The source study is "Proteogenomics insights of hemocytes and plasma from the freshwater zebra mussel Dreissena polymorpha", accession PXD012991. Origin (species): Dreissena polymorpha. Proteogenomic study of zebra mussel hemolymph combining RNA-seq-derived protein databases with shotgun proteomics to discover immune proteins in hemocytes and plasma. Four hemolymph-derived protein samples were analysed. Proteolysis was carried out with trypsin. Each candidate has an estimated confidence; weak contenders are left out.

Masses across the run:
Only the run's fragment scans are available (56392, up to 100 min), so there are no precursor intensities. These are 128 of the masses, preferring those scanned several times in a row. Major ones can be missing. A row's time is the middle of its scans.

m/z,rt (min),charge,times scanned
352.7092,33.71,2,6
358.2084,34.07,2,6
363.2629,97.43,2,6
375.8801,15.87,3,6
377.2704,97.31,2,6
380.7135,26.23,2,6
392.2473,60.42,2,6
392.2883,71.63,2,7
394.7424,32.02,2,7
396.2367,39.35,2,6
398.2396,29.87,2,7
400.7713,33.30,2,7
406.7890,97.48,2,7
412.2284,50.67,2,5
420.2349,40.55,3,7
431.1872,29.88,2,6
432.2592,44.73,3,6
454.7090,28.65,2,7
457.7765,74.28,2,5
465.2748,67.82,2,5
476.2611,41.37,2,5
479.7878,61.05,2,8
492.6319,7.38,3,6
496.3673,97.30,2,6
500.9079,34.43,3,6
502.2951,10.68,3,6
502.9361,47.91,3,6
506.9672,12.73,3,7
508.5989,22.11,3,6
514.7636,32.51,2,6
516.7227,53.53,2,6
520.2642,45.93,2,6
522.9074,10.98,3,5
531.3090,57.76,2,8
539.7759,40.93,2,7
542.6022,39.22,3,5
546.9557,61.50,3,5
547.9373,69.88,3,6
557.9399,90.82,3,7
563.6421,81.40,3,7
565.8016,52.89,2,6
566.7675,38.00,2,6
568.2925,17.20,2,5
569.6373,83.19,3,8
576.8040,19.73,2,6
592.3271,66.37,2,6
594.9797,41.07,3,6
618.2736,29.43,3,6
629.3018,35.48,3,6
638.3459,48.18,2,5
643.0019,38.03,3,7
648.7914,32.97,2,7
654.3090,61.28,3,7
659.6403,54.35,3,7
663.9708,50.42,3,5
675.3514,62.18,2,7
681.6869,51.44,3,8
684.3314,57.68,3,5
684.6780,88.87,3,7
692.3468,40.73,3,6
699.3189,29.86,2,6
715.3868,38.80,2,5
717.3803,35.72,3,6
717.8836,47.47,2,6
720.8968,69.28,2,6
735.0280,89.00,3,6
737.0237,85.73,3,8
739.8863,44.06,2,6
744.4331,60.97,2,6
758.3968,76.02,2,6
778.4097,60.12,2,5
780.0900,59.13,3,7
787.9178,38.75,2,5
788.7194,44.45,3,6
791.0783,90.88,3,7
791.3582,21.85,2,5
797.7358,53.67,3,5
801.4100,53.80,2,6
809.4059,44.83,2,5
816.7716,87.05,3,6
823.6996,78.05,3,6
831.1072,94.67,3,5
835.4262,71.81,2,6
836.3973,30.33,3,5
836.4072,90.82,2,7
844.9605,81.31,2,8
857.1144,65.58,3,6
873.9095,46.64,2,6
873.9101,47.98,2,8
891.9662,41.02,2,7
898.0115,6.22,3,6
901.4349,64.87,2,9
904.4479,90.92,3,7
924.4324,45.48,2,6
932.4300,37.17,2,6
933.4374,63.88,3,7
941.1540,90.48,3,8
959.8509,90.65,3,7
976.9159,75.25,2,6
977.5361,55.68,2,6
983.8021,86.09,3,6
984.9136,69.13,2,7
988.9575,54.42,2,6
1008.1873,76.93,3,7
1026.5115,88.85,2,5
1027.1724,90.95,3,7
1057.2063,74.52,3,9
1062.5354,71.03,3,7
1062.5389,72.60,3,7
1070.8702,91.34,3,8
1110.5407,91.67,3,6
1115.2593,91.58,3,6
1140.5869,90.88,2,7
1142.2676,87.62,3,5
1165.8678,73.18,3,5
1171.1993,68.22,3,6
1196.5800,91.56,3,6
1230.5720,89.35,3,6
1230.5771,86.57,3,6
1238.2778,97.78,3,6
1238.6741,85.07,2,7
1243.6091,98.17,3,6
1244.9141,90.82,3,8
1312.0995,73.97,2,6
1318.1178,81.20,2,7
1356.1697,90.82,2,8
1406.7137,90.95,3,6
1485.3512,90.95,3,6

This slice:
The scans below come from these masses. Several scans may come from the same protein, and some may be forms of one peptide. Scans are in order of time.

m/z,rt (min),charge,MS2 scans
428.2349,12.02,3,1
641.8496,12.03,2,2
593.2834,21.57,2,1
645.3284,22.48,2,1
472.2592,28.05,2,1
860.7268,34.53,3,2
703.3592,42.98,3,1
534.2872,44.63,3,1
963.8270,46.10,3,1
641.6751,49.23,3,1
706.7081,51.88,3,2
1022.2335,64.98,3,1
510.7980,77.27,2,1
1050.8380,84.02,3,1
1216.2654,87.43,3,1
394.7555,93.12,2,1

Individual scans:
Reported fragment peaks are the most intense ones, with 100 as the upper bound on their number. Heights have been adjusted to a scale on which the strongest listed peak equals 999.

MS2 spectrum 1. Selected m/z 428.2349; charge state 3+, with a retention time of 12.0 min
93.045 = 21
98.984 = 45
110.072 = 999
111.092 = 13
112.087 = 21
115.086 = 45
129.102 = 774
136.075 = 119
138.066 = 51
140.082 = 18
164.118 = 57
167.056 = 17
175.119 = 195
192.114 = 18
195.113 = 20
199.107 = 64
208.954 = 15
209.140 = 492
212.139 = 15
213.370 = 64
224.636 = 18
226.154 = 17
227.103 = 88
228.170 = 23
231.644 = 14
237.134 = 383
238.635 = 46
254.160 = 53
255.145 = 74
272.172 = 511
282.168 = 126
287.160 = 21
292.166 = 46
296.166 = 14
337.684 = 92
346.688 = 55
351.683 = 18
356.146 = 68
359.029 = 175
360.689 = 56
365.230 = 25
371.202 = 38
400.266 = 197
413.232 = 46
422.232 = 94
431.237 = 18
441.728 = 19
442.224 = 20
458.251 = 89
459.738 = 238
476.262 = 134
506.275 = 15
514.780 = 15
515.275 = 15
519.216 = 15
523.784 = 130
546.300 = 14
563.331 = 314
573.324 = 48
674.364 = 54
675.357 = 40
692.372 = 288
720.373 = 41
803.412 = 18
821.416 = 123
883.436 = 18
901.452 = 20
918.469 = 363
Assignment: HVKPEEYKPR - 0.99
From: Actin-modulator (DPMN_118095, A0A9D4JQT0)
Assignments: 110.072 [imm(H)], 112.087 [imm(R-17)], 136.075 [imm(Y)], 175.119 [y1], 199.107 [int PE-28], 209.140 [a2], 226.154 [int KP], 227.103 [int PE], 228.170 [int VK], 231.644 [b4^2+], 237.134 [b2], 254.160 [y2-18], 255.145 [y2-17], 272.172 [y2], 282.168 [y4^2+], 287.160 [b5-18^2+], 292.166 [int YK], 296.166 [b5^2+], 337.684 [y5-18^2+], 346.688 [y5^2+], 351.683 [b6-18^2+], 356.146 [int PEE], 360.689 [b6^2+], 365.230 [b3], 400.266 [y3], 422.232 [p-18^3+], 442.224 [b7^2+], 459.738 [y7^2+], 514.780 [y8-18^2+], 515.275 [y8-17^2+], 523.784 [y8^2+], 546.300 [y4-17], 563.331 [y4], 573.324 [y9^2+], 674.364 [y5-18], 692.372 [y5], 720.373 [b6], 803.412 [y6-18], 821.416 [y6], 883.436 [b7], 918.469 [y7]

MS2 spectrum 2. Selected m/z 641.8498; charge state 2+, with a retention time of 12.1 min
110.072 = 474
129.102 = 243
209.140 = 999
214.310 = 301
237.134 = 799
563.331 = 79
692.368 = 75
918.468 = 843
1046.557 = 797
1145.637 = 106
The same neutral mass as scan 1, in a different charge state and at about the same time. The peaks in common include that scan's b2, y4, y5 and y7.
Assignment: HVKPEEYKPR - 0.99
From: Actin-modulator (DPMN_118095, A0A9D4JQT0)
Assignments: 110.072 [imm(H)], 209.140 [a2], 237.134 [b2], 563.331 [y4], 692.368 [y5], 918.468 [y7], 1046.557 [y8], 1145.637 [y9]

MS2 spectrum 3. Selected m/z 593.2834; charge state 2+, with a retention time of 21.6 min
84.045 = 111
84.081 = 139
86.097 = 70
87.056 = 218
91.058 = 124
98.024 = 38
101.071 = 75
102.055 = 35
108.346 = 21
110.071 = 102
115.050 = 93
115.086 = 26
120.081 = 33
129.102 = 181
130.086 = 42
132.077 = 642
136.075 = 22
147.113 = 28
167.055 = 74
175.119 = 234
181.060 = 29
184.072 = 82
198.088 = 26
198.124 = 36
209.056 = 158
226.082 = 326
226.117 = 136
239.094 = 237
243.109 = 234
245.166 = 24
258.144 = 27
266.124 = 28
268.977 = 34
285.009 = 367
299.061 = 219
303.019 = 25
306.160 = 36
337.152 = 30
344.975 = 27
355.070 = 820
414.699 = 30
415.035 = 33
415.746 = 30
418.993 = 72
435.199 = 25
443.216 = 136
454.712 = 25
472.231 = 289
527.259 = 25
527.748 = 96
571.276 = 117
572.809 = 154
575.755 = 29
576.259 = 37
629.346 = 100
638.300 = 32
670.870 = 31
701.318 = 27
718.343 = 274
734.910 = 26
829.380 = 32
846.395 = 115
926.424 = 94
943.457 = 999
Assignment: NQPQFQHMR - 0.99
From: UV excision repair protein RAD23 (DPMN_084729, A0A9D4BJI7)
Assignments: 84.045 [imm(Q-17)], 87.056 [a1], 101.071 [imm(Q)], 110.071 [imm(H)], 120.081 [imm(F)], 175.119 [y1], 198.124 [int QP-28], 226.082 [b2-17], 226.117 [int QP], 243.109 [b2], 266.124 [int QH], 306.160 [y2], 443.216 [y3], 472.231 [y7^2+], 527.748 [y8-17^2+], 571.276 [y4], 638.300 [int PQFQH], 701.318 [y5-17], 718.343 [y5], 829.380 [y6-17], 846.395 [y6], 926.424 [y7-17], 943.457 [y7]

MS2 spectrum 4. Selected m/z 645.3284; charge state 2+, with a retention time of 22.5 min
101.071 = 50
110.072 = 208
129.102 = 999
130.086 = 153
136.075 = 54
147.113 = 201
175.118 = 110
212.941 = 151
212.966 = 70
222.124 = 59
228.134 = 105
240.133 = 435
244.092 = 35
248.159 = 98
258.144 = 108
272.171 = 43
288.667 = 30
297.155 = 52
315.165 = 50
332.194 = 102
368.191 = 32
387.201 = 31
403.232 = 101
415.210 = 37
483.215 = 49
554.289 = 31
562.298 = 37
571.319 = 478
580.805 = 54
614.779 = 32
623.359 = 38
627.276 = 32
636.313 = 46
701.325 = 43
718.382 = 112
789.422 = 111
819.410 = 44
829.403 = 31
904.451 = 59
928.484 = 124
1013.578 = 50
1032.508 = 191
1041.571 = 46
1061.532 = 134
Assignment: EKGADAFPAAGQK - 0.99
From: UV excision repair protein RAD23 (DPMN_084729, A0A9D4BJI7)
Assignments: 101.071 [imm(Q)], 129.102 [y1-18], 130.086 [y1-17], 147.113 [y1], 240.133 [b2-18], 244.092 [int GAD], 258.144 [b2], 297.155 [b3-18], 315.165 [b3], 332.194 [y3], 368.191 [b4-18], 387.201 [int AFPA], 403.232 [y4], 483.215 [b5-18], 554.289 [y6-17], 571.319 [y6], 580.805 [y12^2+], 636.313 [p-18^2+], 701.325 [b7-18], 718.382 [y7], 789.422 [y8], 904.451 [y9], 1032.508 [y11]

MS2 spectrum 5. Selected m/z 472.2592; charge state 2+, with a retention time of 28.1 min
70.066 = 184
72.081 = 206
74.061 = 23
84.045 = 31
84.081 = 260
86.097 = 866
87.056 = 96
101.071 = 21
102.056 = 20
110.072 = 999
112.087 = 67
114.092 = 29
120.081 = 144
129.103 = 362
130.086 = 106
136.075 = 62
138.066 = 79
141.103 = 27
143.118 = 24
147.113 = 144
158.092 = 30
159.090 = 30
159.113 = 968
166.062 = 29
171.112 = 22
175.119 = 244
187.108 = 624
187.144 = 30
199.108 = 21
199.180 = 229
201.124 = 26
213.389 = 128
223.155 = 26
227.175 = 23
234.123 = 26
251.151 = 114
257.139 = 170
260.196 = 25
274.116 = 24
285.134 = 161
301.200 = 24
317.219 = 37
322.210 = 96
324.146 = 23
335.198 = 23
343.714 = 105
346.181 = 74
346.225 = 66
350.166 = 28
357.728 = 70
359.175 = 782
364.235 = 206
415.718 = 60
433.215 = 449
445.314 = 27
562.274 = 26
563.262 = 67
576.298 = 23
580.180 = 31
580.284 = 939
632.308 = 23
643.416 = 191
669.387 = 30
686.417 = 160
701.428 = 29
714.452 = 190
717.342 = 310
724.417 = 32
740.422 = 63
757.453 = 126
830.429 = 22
Assignment: LLHFSGNR - 0.99
From: Actin-modulator (DPMN_118095, A0A9D4JQT0)
Assignments: 86.097 [imm(L/I)], 87.056 [imm(N)], 110.072 [imm(H)], 112.087 [imm(R-17)], 120.081 [imm(F)], 158.092 [y1-17], 175.119 [y1], 199.180 [a2], 223.155 [int LH-28], 227.175 [b2], 251.151 [int LH], 257.139 [int HF-28], 285.134 [int HF], 346.181 [y3], 346.225 [b3-18], 350.166 [y6-18^2+], 359.175 [y6^2+], 364.235 [b3], 415.718 [y7^2+], 433.215 [y4], 562.274 [y5-18], 563.262 [y5-17], 580.284 [y5], 717.342 [y6], 830.429 [y7]

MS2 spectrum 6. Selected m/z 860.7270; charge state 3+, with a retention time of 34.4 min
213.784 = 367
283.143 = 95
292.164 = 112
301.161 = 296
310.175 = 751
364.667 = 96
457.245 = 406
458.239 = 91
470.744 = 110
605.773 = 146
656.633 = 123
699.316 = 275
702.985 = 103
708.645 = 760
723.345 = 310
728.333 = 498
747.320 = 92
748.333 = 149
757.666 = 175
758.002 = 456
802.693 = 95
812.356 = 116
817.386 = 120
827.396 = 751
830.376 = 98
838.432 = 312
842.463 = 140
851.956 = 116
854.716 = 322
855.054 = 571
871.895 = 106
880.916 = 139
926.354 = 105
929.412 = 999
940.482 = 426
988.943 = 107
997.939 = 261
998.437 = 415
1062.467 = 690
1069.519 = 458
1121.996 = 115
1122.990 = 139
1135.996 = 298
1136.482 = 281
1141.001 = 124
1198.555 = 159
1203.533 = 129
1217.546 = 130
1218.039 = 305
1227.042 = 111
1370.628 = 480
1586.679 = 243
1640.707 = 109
Assignment: SGRPNSEVLEEGDTDRDHEFYK - 0.99
From: Actin-modulator (DPMN_118095, A0A9D4JQT0)
Assignments: 292.164 [y2-18], 301.161 [b3], 310.175 [y2], 364.667 [b7^2+], 457.245 [y3], 470.744 [b9^2+], 605.773 [y9^2+], 723.345 [y5], 728.333 [b7], 747.320 [y12-18^2+], 827.396 [b8], 854.716 [p-18^3+], 855.054 [p-17^3+], 871.895 [b16^2+], 929.412 [b17^2+], 940.482 [b9], 988.943 [b18-18^2+], 997.939 [b18^2+], 998.437 [b18^2+ isotope], 1062.467 [b19^2+], 1069.519 [b10], 1135.996 [b20^2+], 1198.555 [b11], 1217.546 [b21^2+], 1218.039 [b21^2+ isotope], 1370.628 [b13], 1586.679 [b15], 1640.707 [y13]

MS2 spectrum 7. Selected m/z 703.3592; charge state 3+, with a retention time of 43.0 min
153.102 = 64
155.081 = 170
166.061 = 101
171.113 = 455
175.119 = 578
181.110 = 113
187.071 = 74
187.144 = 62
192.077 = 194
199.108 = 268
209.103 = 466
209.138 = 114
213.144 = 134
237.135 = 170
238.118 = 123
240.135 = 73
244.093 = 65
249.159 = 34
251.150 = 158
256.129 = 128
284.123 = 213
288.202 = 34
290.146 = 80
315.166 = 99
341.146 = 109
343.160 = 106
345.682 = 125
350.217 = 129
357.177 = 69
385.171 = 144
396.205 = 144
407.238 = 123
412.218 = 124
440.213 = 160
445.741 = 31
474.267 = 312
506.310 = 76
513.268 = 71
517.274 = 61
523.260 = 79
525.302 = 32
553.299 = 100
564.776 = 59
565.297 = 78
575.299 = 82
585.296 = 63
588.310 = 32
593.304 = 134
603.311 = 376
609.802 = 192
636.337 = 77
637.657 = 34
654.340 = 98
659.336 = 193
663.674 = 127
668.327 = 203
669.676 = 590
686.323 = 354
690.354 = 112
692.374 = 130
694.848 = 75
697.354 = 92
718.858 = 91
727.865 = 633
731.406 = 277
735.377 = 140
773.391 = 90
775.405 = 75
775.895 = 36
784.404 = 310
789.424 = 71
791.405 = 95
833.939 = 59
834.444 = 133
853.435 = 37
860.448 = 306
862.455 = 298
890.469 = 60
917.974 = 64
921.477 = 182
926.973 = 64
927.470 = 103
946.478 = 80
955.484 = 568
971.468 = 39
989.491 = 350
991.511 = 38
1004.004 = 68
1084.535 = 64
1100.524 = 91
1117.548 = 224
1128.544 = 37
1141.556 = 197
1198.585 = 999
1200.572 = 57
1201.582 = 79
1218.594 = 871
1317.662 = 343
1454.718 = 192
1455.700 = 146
Assignment: TPGEGVIHVTQEEKEAIDR - 0.99
From: UV excision repair protein RAD23 (DPMN_084729, A0A9D4BJI7)
Assignments: 155.081 [int PG], 171.113 [a2], 175.119 [y1], 187.071 [int GE], 199.108 [b2], 209.138 [int HV-28], 237.135 [int HV], 238.118 [b3-18], 244.093 [int GEG], 251.150 [int IH], 256.129 [b3], 284.123 [int PGE], 290.146 [y2], 341.146 [int PGEG], 343.160 [int GEGV], 350.217 [int VIH], 357.177 [a4], 385.171 [b4], 396.205 [b8^2+], 407.238 [int GVIH], 440.213 [int PGEGV], 445.741 [b9^2+], 474.267 [y4], 553.299 [int PGEGVI], 585.296 [y5-18], 603.311 [y5], 609.802 [y10^2+], 636.337 [b7-18], 654.340 [b7], 659.336 [y11^2+], 669.676 [y18^3+], 697.354 [p-18^3+], 718.858 [y12-18^2+], 727.865 [y12^2+], 731.406 [y6], 773.391 [b8-18], 775.405 [y13-18^2+], 775.895 [y13-17^2+], 784.404 [y13^2+], 791.405 [b8], 833.939 [y14^2+], 860.448 [y7], 862.455 [y15^2+], 890.469 [b9], 917.974 [y16-18^2+], 926.973 [y16^2+], 927.470 [y16^2+ isotope], 946.478 [y17-18^2+], 955.484 [y17^2+], 971.468 [y8-18], 989.491 [y8], 991.511 [b10], 1004.004 [y18^2+], 1100.524 [y9-17], 1117.548 [y9], 1200.572 [y10-18], 1201.582 [y10-17], 1218.594 [y10], 1317.662 [y11], 1454.718 [y12]

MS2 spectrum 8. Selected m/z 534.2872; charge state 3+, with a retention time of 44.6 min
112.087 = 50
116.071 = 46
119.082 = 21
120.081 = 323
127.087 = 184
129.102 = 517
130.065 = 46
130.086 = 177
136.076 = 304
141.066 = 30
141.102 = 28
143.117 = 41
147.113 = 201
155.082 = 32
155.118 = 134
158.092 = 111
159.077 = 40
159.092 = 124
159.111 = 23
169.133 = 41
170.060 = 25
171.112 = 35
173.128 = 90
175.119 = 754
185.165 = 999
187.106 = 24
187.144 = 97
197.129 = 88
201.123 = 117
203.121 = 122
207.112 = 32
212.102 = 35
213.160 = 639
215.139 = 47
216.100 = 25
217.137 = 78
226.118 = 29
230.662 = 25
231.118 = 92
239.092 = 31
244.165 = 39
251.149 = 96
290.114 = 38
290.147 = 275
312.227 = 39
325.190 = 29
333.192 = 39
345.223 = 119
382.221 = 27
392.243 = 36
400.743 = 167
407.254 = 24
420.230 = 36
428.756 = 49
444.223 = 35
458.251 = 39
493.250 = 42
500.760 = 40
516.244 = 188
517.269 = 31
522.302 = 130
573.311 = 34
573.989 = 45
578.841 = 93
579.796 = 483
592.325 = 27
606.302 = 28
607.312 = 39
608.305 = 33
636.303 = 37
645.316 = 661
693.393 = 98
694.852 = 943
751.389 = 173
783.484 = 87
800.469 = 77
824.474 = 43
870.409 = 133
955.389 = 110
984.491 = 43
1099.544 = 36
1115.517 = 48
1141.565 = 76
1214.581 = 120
Assignment: VLVMGTLSQRPEDR - 0.99
From: Uncharacterized protein (DPMN_012850, A0A9D4S3R5)
Assignments: 112.087 [imm(R-17)], 141.066 [int GT-18], 158.092 [y1-17], 159.077 [int GT], 173.128 [int LS-28], 175.119 [y1], 185.165 [a2], 187.144 [int TL-28], 197.129 [int TL-18], 201.123 [int LS], 203.121 [int VM-28], 213.160 [b2], 215.139 [int TL], 216.100 [int SQ], 231.118 [int VM], 290.114 [int MGT], 290.147 [y2], 312.227 [b3], 382.221 [int QRP], 444.223 [y7^2+], 500.760 [y8^2+], 516.244 [y4], 579.796 [y10^2+], 636.303 [y11-18^2+], 645.316 [y11^2+], 694.852 [y12^2+], 751.389 [y13^2+], 870.409 [y7-17], 1141.565 [y10-17]

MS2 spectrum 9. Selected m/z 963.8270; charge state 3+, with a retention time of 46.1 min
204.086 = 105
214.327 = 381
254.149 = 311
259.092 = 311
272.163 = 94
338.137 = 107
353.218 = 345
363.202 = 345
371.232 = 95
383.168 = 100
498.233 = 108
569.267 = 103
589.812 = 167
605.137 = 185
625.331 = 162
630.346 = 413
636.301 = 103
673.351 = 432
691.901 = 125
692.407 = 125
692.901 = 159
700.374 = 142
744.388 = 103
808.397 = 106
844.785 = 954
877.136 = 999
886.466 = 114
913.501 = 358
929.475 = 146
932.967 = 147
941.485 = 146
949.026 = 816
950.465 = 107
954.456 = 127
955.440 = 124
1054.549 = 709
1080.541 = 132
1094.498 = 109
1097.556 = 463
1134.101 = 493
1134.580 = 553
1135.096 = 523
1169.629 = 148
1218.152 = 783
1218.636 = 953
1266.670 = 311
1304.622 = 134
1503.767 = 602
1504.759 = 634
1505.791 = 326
Assignment: EEPPPAPTGDAPTPPRPAAPVAAPAAGTGAR isolated at M+2 - 0.90
From: UV excision repair protein RAD23 (DPMN_084729, A0A9D4BJI7)
Assignments: 259.092 [b2], 338.137 [b3-18], 363.202 [int PPPA], 630.346 [y15-18^2+], 700.374 [y8], 844.785 [y28^3+], 877.136 [y29^3+], 913.501 [y20^2+], 949.026 [y21^2+], 1134.101 [y25^2+], 1134.580 [b24-17^2+], 1169.629 [y26^2+], 1218.152 [y27^2+], 1266.670 [y28^2+]

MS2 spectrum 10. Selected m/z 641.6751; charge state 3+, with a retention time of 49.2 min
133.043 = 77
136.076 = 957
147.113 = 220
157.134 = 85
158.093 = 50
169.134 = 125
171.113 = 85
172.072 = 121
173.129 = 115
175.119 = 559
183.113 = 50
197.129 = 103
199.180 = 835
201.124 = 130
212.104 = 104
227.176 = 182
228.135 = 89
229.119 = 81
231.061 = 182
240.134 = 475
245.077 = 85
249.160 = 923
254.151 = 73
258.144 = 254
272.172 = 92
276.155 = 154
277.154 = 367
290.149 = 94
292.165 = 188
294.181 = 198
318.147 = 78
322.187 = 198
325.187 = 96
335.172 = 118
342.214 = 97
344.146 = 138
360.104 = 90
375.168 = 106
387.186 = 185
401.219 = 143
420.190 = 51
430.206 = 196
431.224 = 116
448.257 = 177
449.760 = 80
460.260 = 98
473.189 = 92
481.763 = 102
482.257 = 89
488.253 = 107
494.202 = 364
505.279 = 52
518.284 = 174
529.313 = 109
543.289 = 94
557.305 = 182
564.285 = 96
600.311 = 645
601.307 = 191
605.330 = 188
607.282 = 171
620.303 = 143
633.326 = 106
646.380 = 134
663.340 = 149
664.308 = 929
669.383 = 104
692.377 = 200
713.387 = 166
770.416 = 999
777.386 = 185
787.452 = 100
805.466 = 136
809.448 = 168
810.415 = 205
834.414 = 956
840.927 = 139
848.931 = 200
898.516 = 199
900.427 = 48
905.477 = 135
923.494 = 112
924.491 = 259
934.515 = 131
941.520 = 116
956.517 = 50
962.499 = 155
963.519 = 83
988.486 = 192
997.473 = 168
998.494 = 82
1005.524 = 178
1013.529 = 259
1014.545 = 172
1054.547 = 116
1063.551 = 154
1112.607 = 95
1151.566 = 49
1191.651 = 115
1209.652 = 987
Assignment: ILDDEKPVGFYKIEEK - 0.99
From: UV excision repair protein RAD23 (DPMN_084729, A0A9D4BJI7)
Assignments: 136.076 [imm(Y)], 147.113 [y1], 199.180 [a2], 227.176 [b2], 254.151 [int PVG], 258.144 [y2-18], 276.155 [y2], 344.146 [int LDD], 360.104 [int DDE], 387.186 [y3-18], 401.219 [int PVGF], 473.189 [int LDDE], 518.284 [y4], 564.285 [int PVGFY], 605.330 [y10^2+], 646.380 [y5], 669.383 [y11^2+], 692.377 [int PVGFYK], 809.448 [y6], 848.931 [y14^2+], 905.477 [y15^2+], 956.517 [y7], 1013.529 [y8], 1112.607 [y9], 1191.651 [y10-18], 1209.652 [y10]

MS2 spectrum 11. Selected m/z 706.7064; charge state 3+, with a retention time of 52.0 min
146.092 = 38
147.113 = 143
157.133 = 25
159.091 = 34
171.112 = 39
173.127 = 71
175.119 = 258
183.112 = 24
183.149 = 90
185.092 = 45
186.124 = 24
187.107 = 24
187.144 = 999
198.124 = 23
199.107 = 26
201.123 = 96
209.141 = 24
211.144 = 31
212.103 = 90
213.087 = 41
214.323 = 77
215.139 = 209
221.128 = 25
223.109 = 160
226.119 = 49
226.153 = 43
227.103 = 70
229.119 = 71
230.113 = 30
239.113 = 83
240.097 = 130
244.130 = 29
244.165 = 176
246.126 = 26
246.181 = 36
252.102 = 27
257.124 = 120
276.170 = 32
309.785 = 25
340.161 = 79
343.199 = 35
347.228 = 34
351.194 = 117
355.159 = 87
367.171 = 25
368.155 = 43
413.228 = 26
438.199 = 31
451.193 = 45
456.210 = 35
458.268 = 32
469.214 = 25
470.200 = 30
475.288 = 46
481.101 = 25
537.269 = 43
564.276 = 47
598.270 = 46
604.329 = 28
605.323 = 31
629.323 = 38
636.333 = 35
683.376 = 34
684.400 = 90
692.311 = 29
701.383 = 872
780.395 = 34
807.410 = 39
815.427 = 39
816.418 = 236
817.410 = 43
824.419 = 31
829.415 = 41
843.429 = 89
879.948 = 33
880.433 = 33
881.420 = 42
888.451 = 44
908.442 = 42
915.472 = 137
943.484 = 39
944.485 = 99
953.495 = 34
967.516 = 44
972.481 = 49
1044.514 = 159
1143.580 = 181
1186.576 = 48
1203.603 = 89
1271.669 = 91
Assignment: TLQQQTFKVEVDPEQTVK - 0.99
From: UV excision repair protein RAD23 (DPMN_084729, A0A9D4BJI7)
Assignments: 147.113 [y1], 173.127 [int TV-28], 183.112 [int TV-18], 185.092 [int DP-28], 187.144 [a2], 199.107 [int PE-28], 201.123 [int TV], 212.103 [int QT-18], 213.087 [int DP], 215.139 [b2], 227.103 [int PE], 229.119 [int VE], 230.113 [int QT], 246.181 [y2], 257.124 [int QQ], 276.170 [int FK], 343.199 [b3], 347.228 [y3], 351.194 [y6^2+], 355.159 [int PEQ], 456.210 [int PEQT], 458.268 [y4-17], 475.288 [y4], 604.329 [y5], 636.333 [y11^2+], 683.376 [y6-18], 701.383 [y6], 815.427 [y14-18^2+], 816.418 [y7], 824.419 [y14^2+], 829.415 [b7-18], 879.948 [y15-17^2+], 888.451 [y15^2+], 915.472 [y8], 943.484 [y16-18^2+], 1044.514 [y9], 1143.580 [y10], 1271.669 [y11]

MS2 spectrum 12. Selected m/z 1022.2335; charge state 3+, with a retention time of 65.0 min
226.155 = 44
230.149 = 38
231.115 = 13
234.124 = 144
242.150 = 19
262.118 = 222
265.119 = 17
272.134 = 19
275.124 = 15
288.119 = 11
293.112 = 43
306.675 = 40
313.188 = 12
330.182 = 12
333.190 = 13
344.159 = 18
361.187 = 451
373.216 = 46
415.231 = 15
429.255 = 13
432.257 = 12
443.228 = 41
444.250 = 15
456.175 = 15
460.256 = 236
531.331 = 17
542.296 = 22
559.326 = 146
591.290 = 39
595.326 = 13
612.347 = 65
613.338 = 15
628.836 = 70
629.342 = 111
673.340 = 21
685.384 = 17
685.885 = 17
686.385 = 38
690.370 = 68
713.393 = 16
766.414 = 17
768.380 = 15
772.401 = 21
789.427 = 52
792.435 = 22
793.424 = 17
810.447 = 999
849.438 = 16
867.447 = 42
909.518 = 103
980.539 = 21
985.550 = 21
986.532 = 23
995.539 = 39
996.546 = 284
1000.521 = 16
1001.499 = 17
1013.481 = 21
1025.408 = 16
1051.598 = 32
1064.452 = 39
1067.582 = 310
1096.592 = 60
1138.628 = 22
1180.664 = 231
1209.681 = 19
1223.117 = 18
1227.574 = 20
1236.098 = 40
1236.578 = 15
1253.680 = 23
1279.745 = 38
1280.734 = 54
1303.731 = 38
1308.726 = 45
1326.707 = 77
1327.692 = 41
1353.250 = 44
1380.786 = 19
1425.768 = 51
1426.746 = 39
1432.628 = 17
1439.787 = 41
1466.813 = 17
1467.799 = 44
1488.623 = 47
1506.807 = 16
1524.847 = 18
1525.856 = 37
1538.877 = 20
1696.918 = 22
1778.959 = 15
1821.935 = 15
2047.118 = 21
Assignment: NFVVVMVTKPKPAADSTVIASVPTPAAPTR - 0.99
From: UV excision repair protein RAD23 (DPMN_084729, A0A9D4BJI7)
Assignments: 226.155 [int KP], 230.149 [int TK], 231.115 [int VM], 234.124 [a2], 262.118 [b2], 306.675 [y6^2+], 330.182 [int VVM], 333.190 [a3], 344.159 [b3-17], 361.187 [b3], 373.216 [y3], 429.255 [int VVVM], 432.257 [a4], 443.228 [b4-17], 444.250 [y4], 460.256 [b4], 531.331 [a5], 542.296 [b5-17], 559.326 [b5], 595.326 [y6-17], 612.347 [y6], 673.340 [b6-17], 690.370 [b6], 713.393 [y7], 772.401 [b7-17], 789.427 [b7], 792.435 [y8-18], 793.424 [y8-17], 810.447 [y8], 909.518 [y9], 996.546 [y10], 1067.582 [y11], 1138.628 [y23^2+], 1180.664 [y12], 1253.680 [y25^2+], 1279.745 [y13], 1380.786 [y14], 1466.813 [y29-18^2+], 1467.799 [y15], 1821.935 [y19], 2047.118 [y21]

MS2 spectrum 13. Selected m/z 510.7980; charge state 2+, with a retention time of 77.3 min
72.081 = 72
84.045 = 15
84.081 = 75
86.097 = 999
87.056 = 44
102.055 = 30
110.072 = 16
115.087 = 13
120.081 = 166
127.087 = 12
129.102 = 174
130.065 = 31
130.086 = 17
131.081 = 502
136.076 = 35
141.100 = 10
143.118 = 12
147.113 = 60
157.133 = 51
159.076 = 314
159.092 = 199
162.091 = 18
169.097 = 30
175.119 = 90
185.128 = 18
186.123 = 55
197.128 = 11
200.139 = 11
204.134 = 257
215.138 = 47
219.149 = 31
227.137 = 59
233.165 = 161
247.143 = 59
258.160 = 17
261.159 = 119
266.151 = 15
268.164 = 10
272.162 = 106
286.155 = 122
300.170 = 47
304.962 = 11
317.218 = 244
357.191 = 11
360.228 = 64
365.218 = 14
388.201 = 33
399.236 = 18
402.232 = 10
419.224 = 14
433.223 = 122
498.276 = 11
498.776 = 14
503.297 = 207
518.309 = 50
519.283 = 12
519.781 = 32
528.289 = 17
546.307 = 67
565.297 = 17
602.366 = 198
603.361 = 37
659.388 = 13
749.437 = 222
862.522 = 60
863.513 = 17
Assignment: SALFVWIGK - 0.99
From: Actin-modulator (DPMN_118095, A0A9D4JQT0)
Assignments: 72.081 [imm(V)], 84.081 [imm(K-17)], 86.097 [imm(L/I)], 120.081 [imm(F)], 129.102 [y1-18], 130.086 [y1-17], 131.081 [a2], 147.113 [y1], 157.133 [int AL-28], 159.076 [b2], 159.092 [imm(W)], 185.128 [int AL], 186.123 [y2-18], 204.134 [y2], 219.149 [int FV-28], 233.165 [int LF-28], 247.143 [int FV], 258.160 [int VW-28], 261.159 [int LF], 272.162 [b3], 286.155 [int VW], 300.170 [int WI], 317.218 [y3], 357.191 [int WIG], 360.228 [int LFV], 399.236 [int VWI], 419.224 [b4], 433.223 [int FVW], 503.297 [y4], 546.307 [int LFVW], 602.366 [y5], 749.437 [y6], 862.522 [y7]

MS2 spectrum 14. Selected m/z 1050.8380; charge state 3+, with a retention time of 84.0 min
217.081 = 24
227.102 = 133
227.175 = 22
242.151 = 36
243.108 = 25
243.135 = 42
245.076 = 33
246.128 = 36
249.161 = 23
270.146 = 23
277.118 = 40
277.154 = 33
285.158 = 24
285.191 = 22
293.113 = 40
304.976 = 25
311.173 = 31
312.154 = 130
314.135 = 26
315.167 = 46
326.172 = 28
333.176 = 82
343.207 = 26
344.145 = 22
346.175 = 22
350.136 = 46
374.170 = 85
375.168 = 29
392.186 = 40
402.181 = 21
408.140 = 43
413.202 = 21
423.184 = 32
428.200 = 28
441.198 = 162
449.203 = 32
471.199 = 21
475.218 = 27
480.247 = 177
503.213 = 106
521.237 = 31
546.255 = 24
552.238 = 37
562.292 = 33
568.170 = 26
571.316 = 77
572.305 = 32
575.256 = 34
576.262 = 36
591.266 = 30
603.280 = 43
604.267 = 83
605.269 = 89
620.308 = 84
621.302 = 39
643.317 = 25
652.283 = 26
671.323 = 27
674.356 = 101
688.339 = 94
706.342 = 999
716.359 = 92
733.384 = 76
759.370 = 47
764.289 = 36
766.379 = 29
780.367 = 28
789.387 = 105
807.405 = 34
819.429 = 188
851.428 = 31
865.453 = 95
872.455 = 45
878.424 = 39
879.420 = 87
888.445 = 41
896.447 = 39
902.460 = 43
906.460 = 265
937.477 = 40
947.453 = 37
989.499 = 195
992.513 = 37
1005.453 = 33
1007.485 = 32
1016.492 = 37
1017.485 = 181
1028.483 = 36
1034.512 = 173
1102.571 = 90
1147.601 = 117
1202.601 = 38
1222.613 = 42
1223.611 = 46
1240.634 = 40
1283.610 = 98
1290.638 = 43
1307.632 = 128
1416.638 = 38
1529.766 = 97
Assignment: unknown

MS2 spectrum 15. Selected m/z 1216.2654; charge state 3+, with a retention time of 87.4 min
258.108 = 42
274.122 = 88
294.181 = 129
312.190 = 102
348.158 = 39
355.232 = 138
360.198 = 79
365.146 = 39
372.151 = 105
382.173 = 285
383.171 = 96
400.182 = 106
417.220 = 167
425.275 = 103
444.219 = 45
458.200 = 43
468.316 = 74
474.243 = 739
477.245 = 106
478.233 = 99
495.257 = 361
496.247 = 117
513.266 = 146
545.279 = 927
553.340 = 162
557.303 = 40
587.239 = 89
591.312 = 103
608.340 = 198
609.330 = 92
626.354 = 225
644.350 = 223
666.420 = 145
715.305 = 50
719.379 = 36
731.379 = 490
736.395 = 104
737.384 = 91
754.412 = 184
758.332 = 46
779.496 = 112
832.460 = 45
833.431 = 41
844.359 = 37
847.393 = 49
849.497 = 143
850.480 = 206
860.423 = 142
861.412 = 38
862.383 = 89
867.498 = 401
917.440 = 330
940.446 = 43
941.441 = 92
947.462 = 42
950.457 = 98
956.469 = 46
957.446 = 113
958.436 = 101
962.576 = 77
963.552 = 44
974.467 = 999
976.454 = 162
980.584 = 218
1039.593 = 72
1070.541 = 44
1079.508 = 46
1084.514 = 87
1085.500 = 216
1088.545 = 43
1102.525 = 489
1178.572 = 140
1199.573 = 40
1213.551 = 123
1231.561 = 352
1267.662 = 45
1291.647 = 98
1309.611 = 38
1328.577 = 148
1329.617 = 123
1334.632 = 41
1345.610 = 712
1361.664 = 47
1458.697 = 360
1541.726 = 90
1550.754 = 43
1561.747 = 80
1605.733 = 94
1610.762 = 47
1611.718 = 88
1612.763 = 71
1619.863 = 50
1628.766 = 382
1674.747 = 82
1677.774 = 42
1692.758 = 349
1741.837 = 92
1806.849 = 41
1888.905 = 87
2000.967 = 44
Assignment: SNPTLLQLISQNQEQFISM(ox)LNEQGGESVAGGQGR - 0.99
From: UV excision repair protein RAD23 (DPMN_084729, A0A9D4BJI7)
Assignments: 258.108 [int QE], 294.181 [int PTL-18], 312.190 [int PTL], 348.158 [int ISM(ox)], 355.232 [int LLQ], 360.198 [y3], 372.151 [int NQE], 382.173 [b4-18], 400.182 [b4], 417.220 [y4], 425.275 [int PTLL], 458.200 [int SQNQ], 468.316 [int LLQL], 474.243 [y5], 495.257 [b5-18], 496.247 [b5-17], 513.266 [b5], 545.279 [y6], 608.340 [b6-18], 609.330 [b6-17], 626.354 [b6], 644.350 [y7], 666.420 [int PTLLQL], 731.379 [y8], 736.395 [b7-18], 737.384 [b7-17], 754.412 [b7], 860.423 [y9], 867.498 [b8], 917.440 [y10], 957.446 [y11-17], 962.576 [b9-18], 963.552 [b9-17], 974.467 [y11], 980.584 [b9], 1084.514 [y12-18], 1085.500 [y12-17], 1102.525 [y12], 1213.551 [y13-18], 1231.561 [y13], 1328.577 [y14-17], 1345.610 [y14], 1458.697 [y15], 1541.726 [y16-64], 1605.733 [y16], 1628.766 [y17-64], 1674.747 [y17-18], 1692.758 [y17], 1741.837 [y18-64], 1888.905 [y19-64]

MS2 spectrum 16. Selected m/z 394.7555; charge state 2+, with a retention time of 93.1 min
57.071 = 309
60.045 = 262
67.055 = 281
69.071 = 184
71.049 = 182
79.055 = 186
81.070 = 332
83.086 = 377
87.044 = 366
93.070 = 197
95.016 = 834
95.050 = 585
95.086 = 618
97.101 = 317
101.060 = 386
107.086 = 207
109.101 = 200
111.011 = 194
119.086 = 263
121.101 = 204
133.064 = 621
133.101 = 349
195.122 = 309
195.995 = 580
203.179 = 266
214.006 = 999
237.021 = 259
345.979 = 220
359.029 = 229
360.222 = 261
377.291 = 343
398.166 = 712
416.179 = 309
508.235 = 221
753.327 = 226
Assignment: not identified

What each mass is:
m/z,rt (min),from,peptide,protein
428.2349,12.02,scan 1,HVKPEEYKPR,Actin-modulator (A0A9D4JQT0)
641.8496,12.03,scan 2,HVKPEEYKPR,Actin-modulator (A0A9D4JQT0)
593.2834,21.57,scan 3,NQPQFQHMR,UV excision repair protein RAD23 (A0A9D4BJI7)
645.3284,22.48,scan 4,EKGADAFPAAGQK,UV excision repair protein RAD23 (A0A9D4BJI7)
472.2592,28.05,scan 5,LLHFSGNR,Actin-modulator (A0A9D4JQT0)
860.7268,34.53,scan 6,SGRPNSEVLEEGDTDRDHEFYK,Actin-modulator (A0A9D4JQT0)
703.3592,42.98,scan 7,TPGEGVIHVTQEEKEAIDR,UV excision repair protein RAD23 (A0A9D4BJI7)
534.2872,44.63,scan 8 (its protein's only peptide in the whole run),VLVMGTLSQRPEDR,Uncharacterized protein (A0A9D4S3R5) (rests on one peptide)
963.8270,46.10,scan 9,EEPPPAPTGDAPTPPRPAAPVAAPAAGTGAR isolated at M+2,UV excision repair protein RAD23 (A0A9D4BJI7)
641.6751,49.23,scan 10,ILDDEKPVGFYKIEEK,UV excision repair protein RAD23 (A0A9D4BJI7)
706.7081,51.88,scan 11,TLQQQTFKVEVDPEQTVK,UV excision repair protein RAD23 (A0A9D4BJI7)
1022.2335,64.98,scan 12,NFVVVMVTKPKPAADSTVIASVPTPAAPTR,UV excision repair protein RAD23 (A0A9D4BJI7)
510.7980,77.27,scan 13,SALFVWIGK,Actin-modulator (A0A9D4JQT0)
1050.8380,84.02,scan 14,unknown,-
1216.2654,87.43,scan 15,SNPTLLQLISQNQEQFISM(ox)LNEQGGESVAGGQGR,UV excision repair protein RAD23 (A0A9D4BJI7)
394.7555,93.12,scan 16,unknown,-

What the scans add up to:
- Scans 1, 2, 5, 6 and 13: 4 peptides of Actin-modulator (DPMN_118095, A0A9D4JQT0). These scans cover residues 158-175, 232-253 and 312-320 of its 367 residues.
- Scans 3, 4, 7, 9, 10, 11, 12 and 15: 8 peptides of UV excision repair protein RAD23 (DPMN_084729, A0A9D4BJI7). These scans cover residues 7-24, 33-45, 52-97, 217-247, 285-293 and 313-365 of its 404 residues.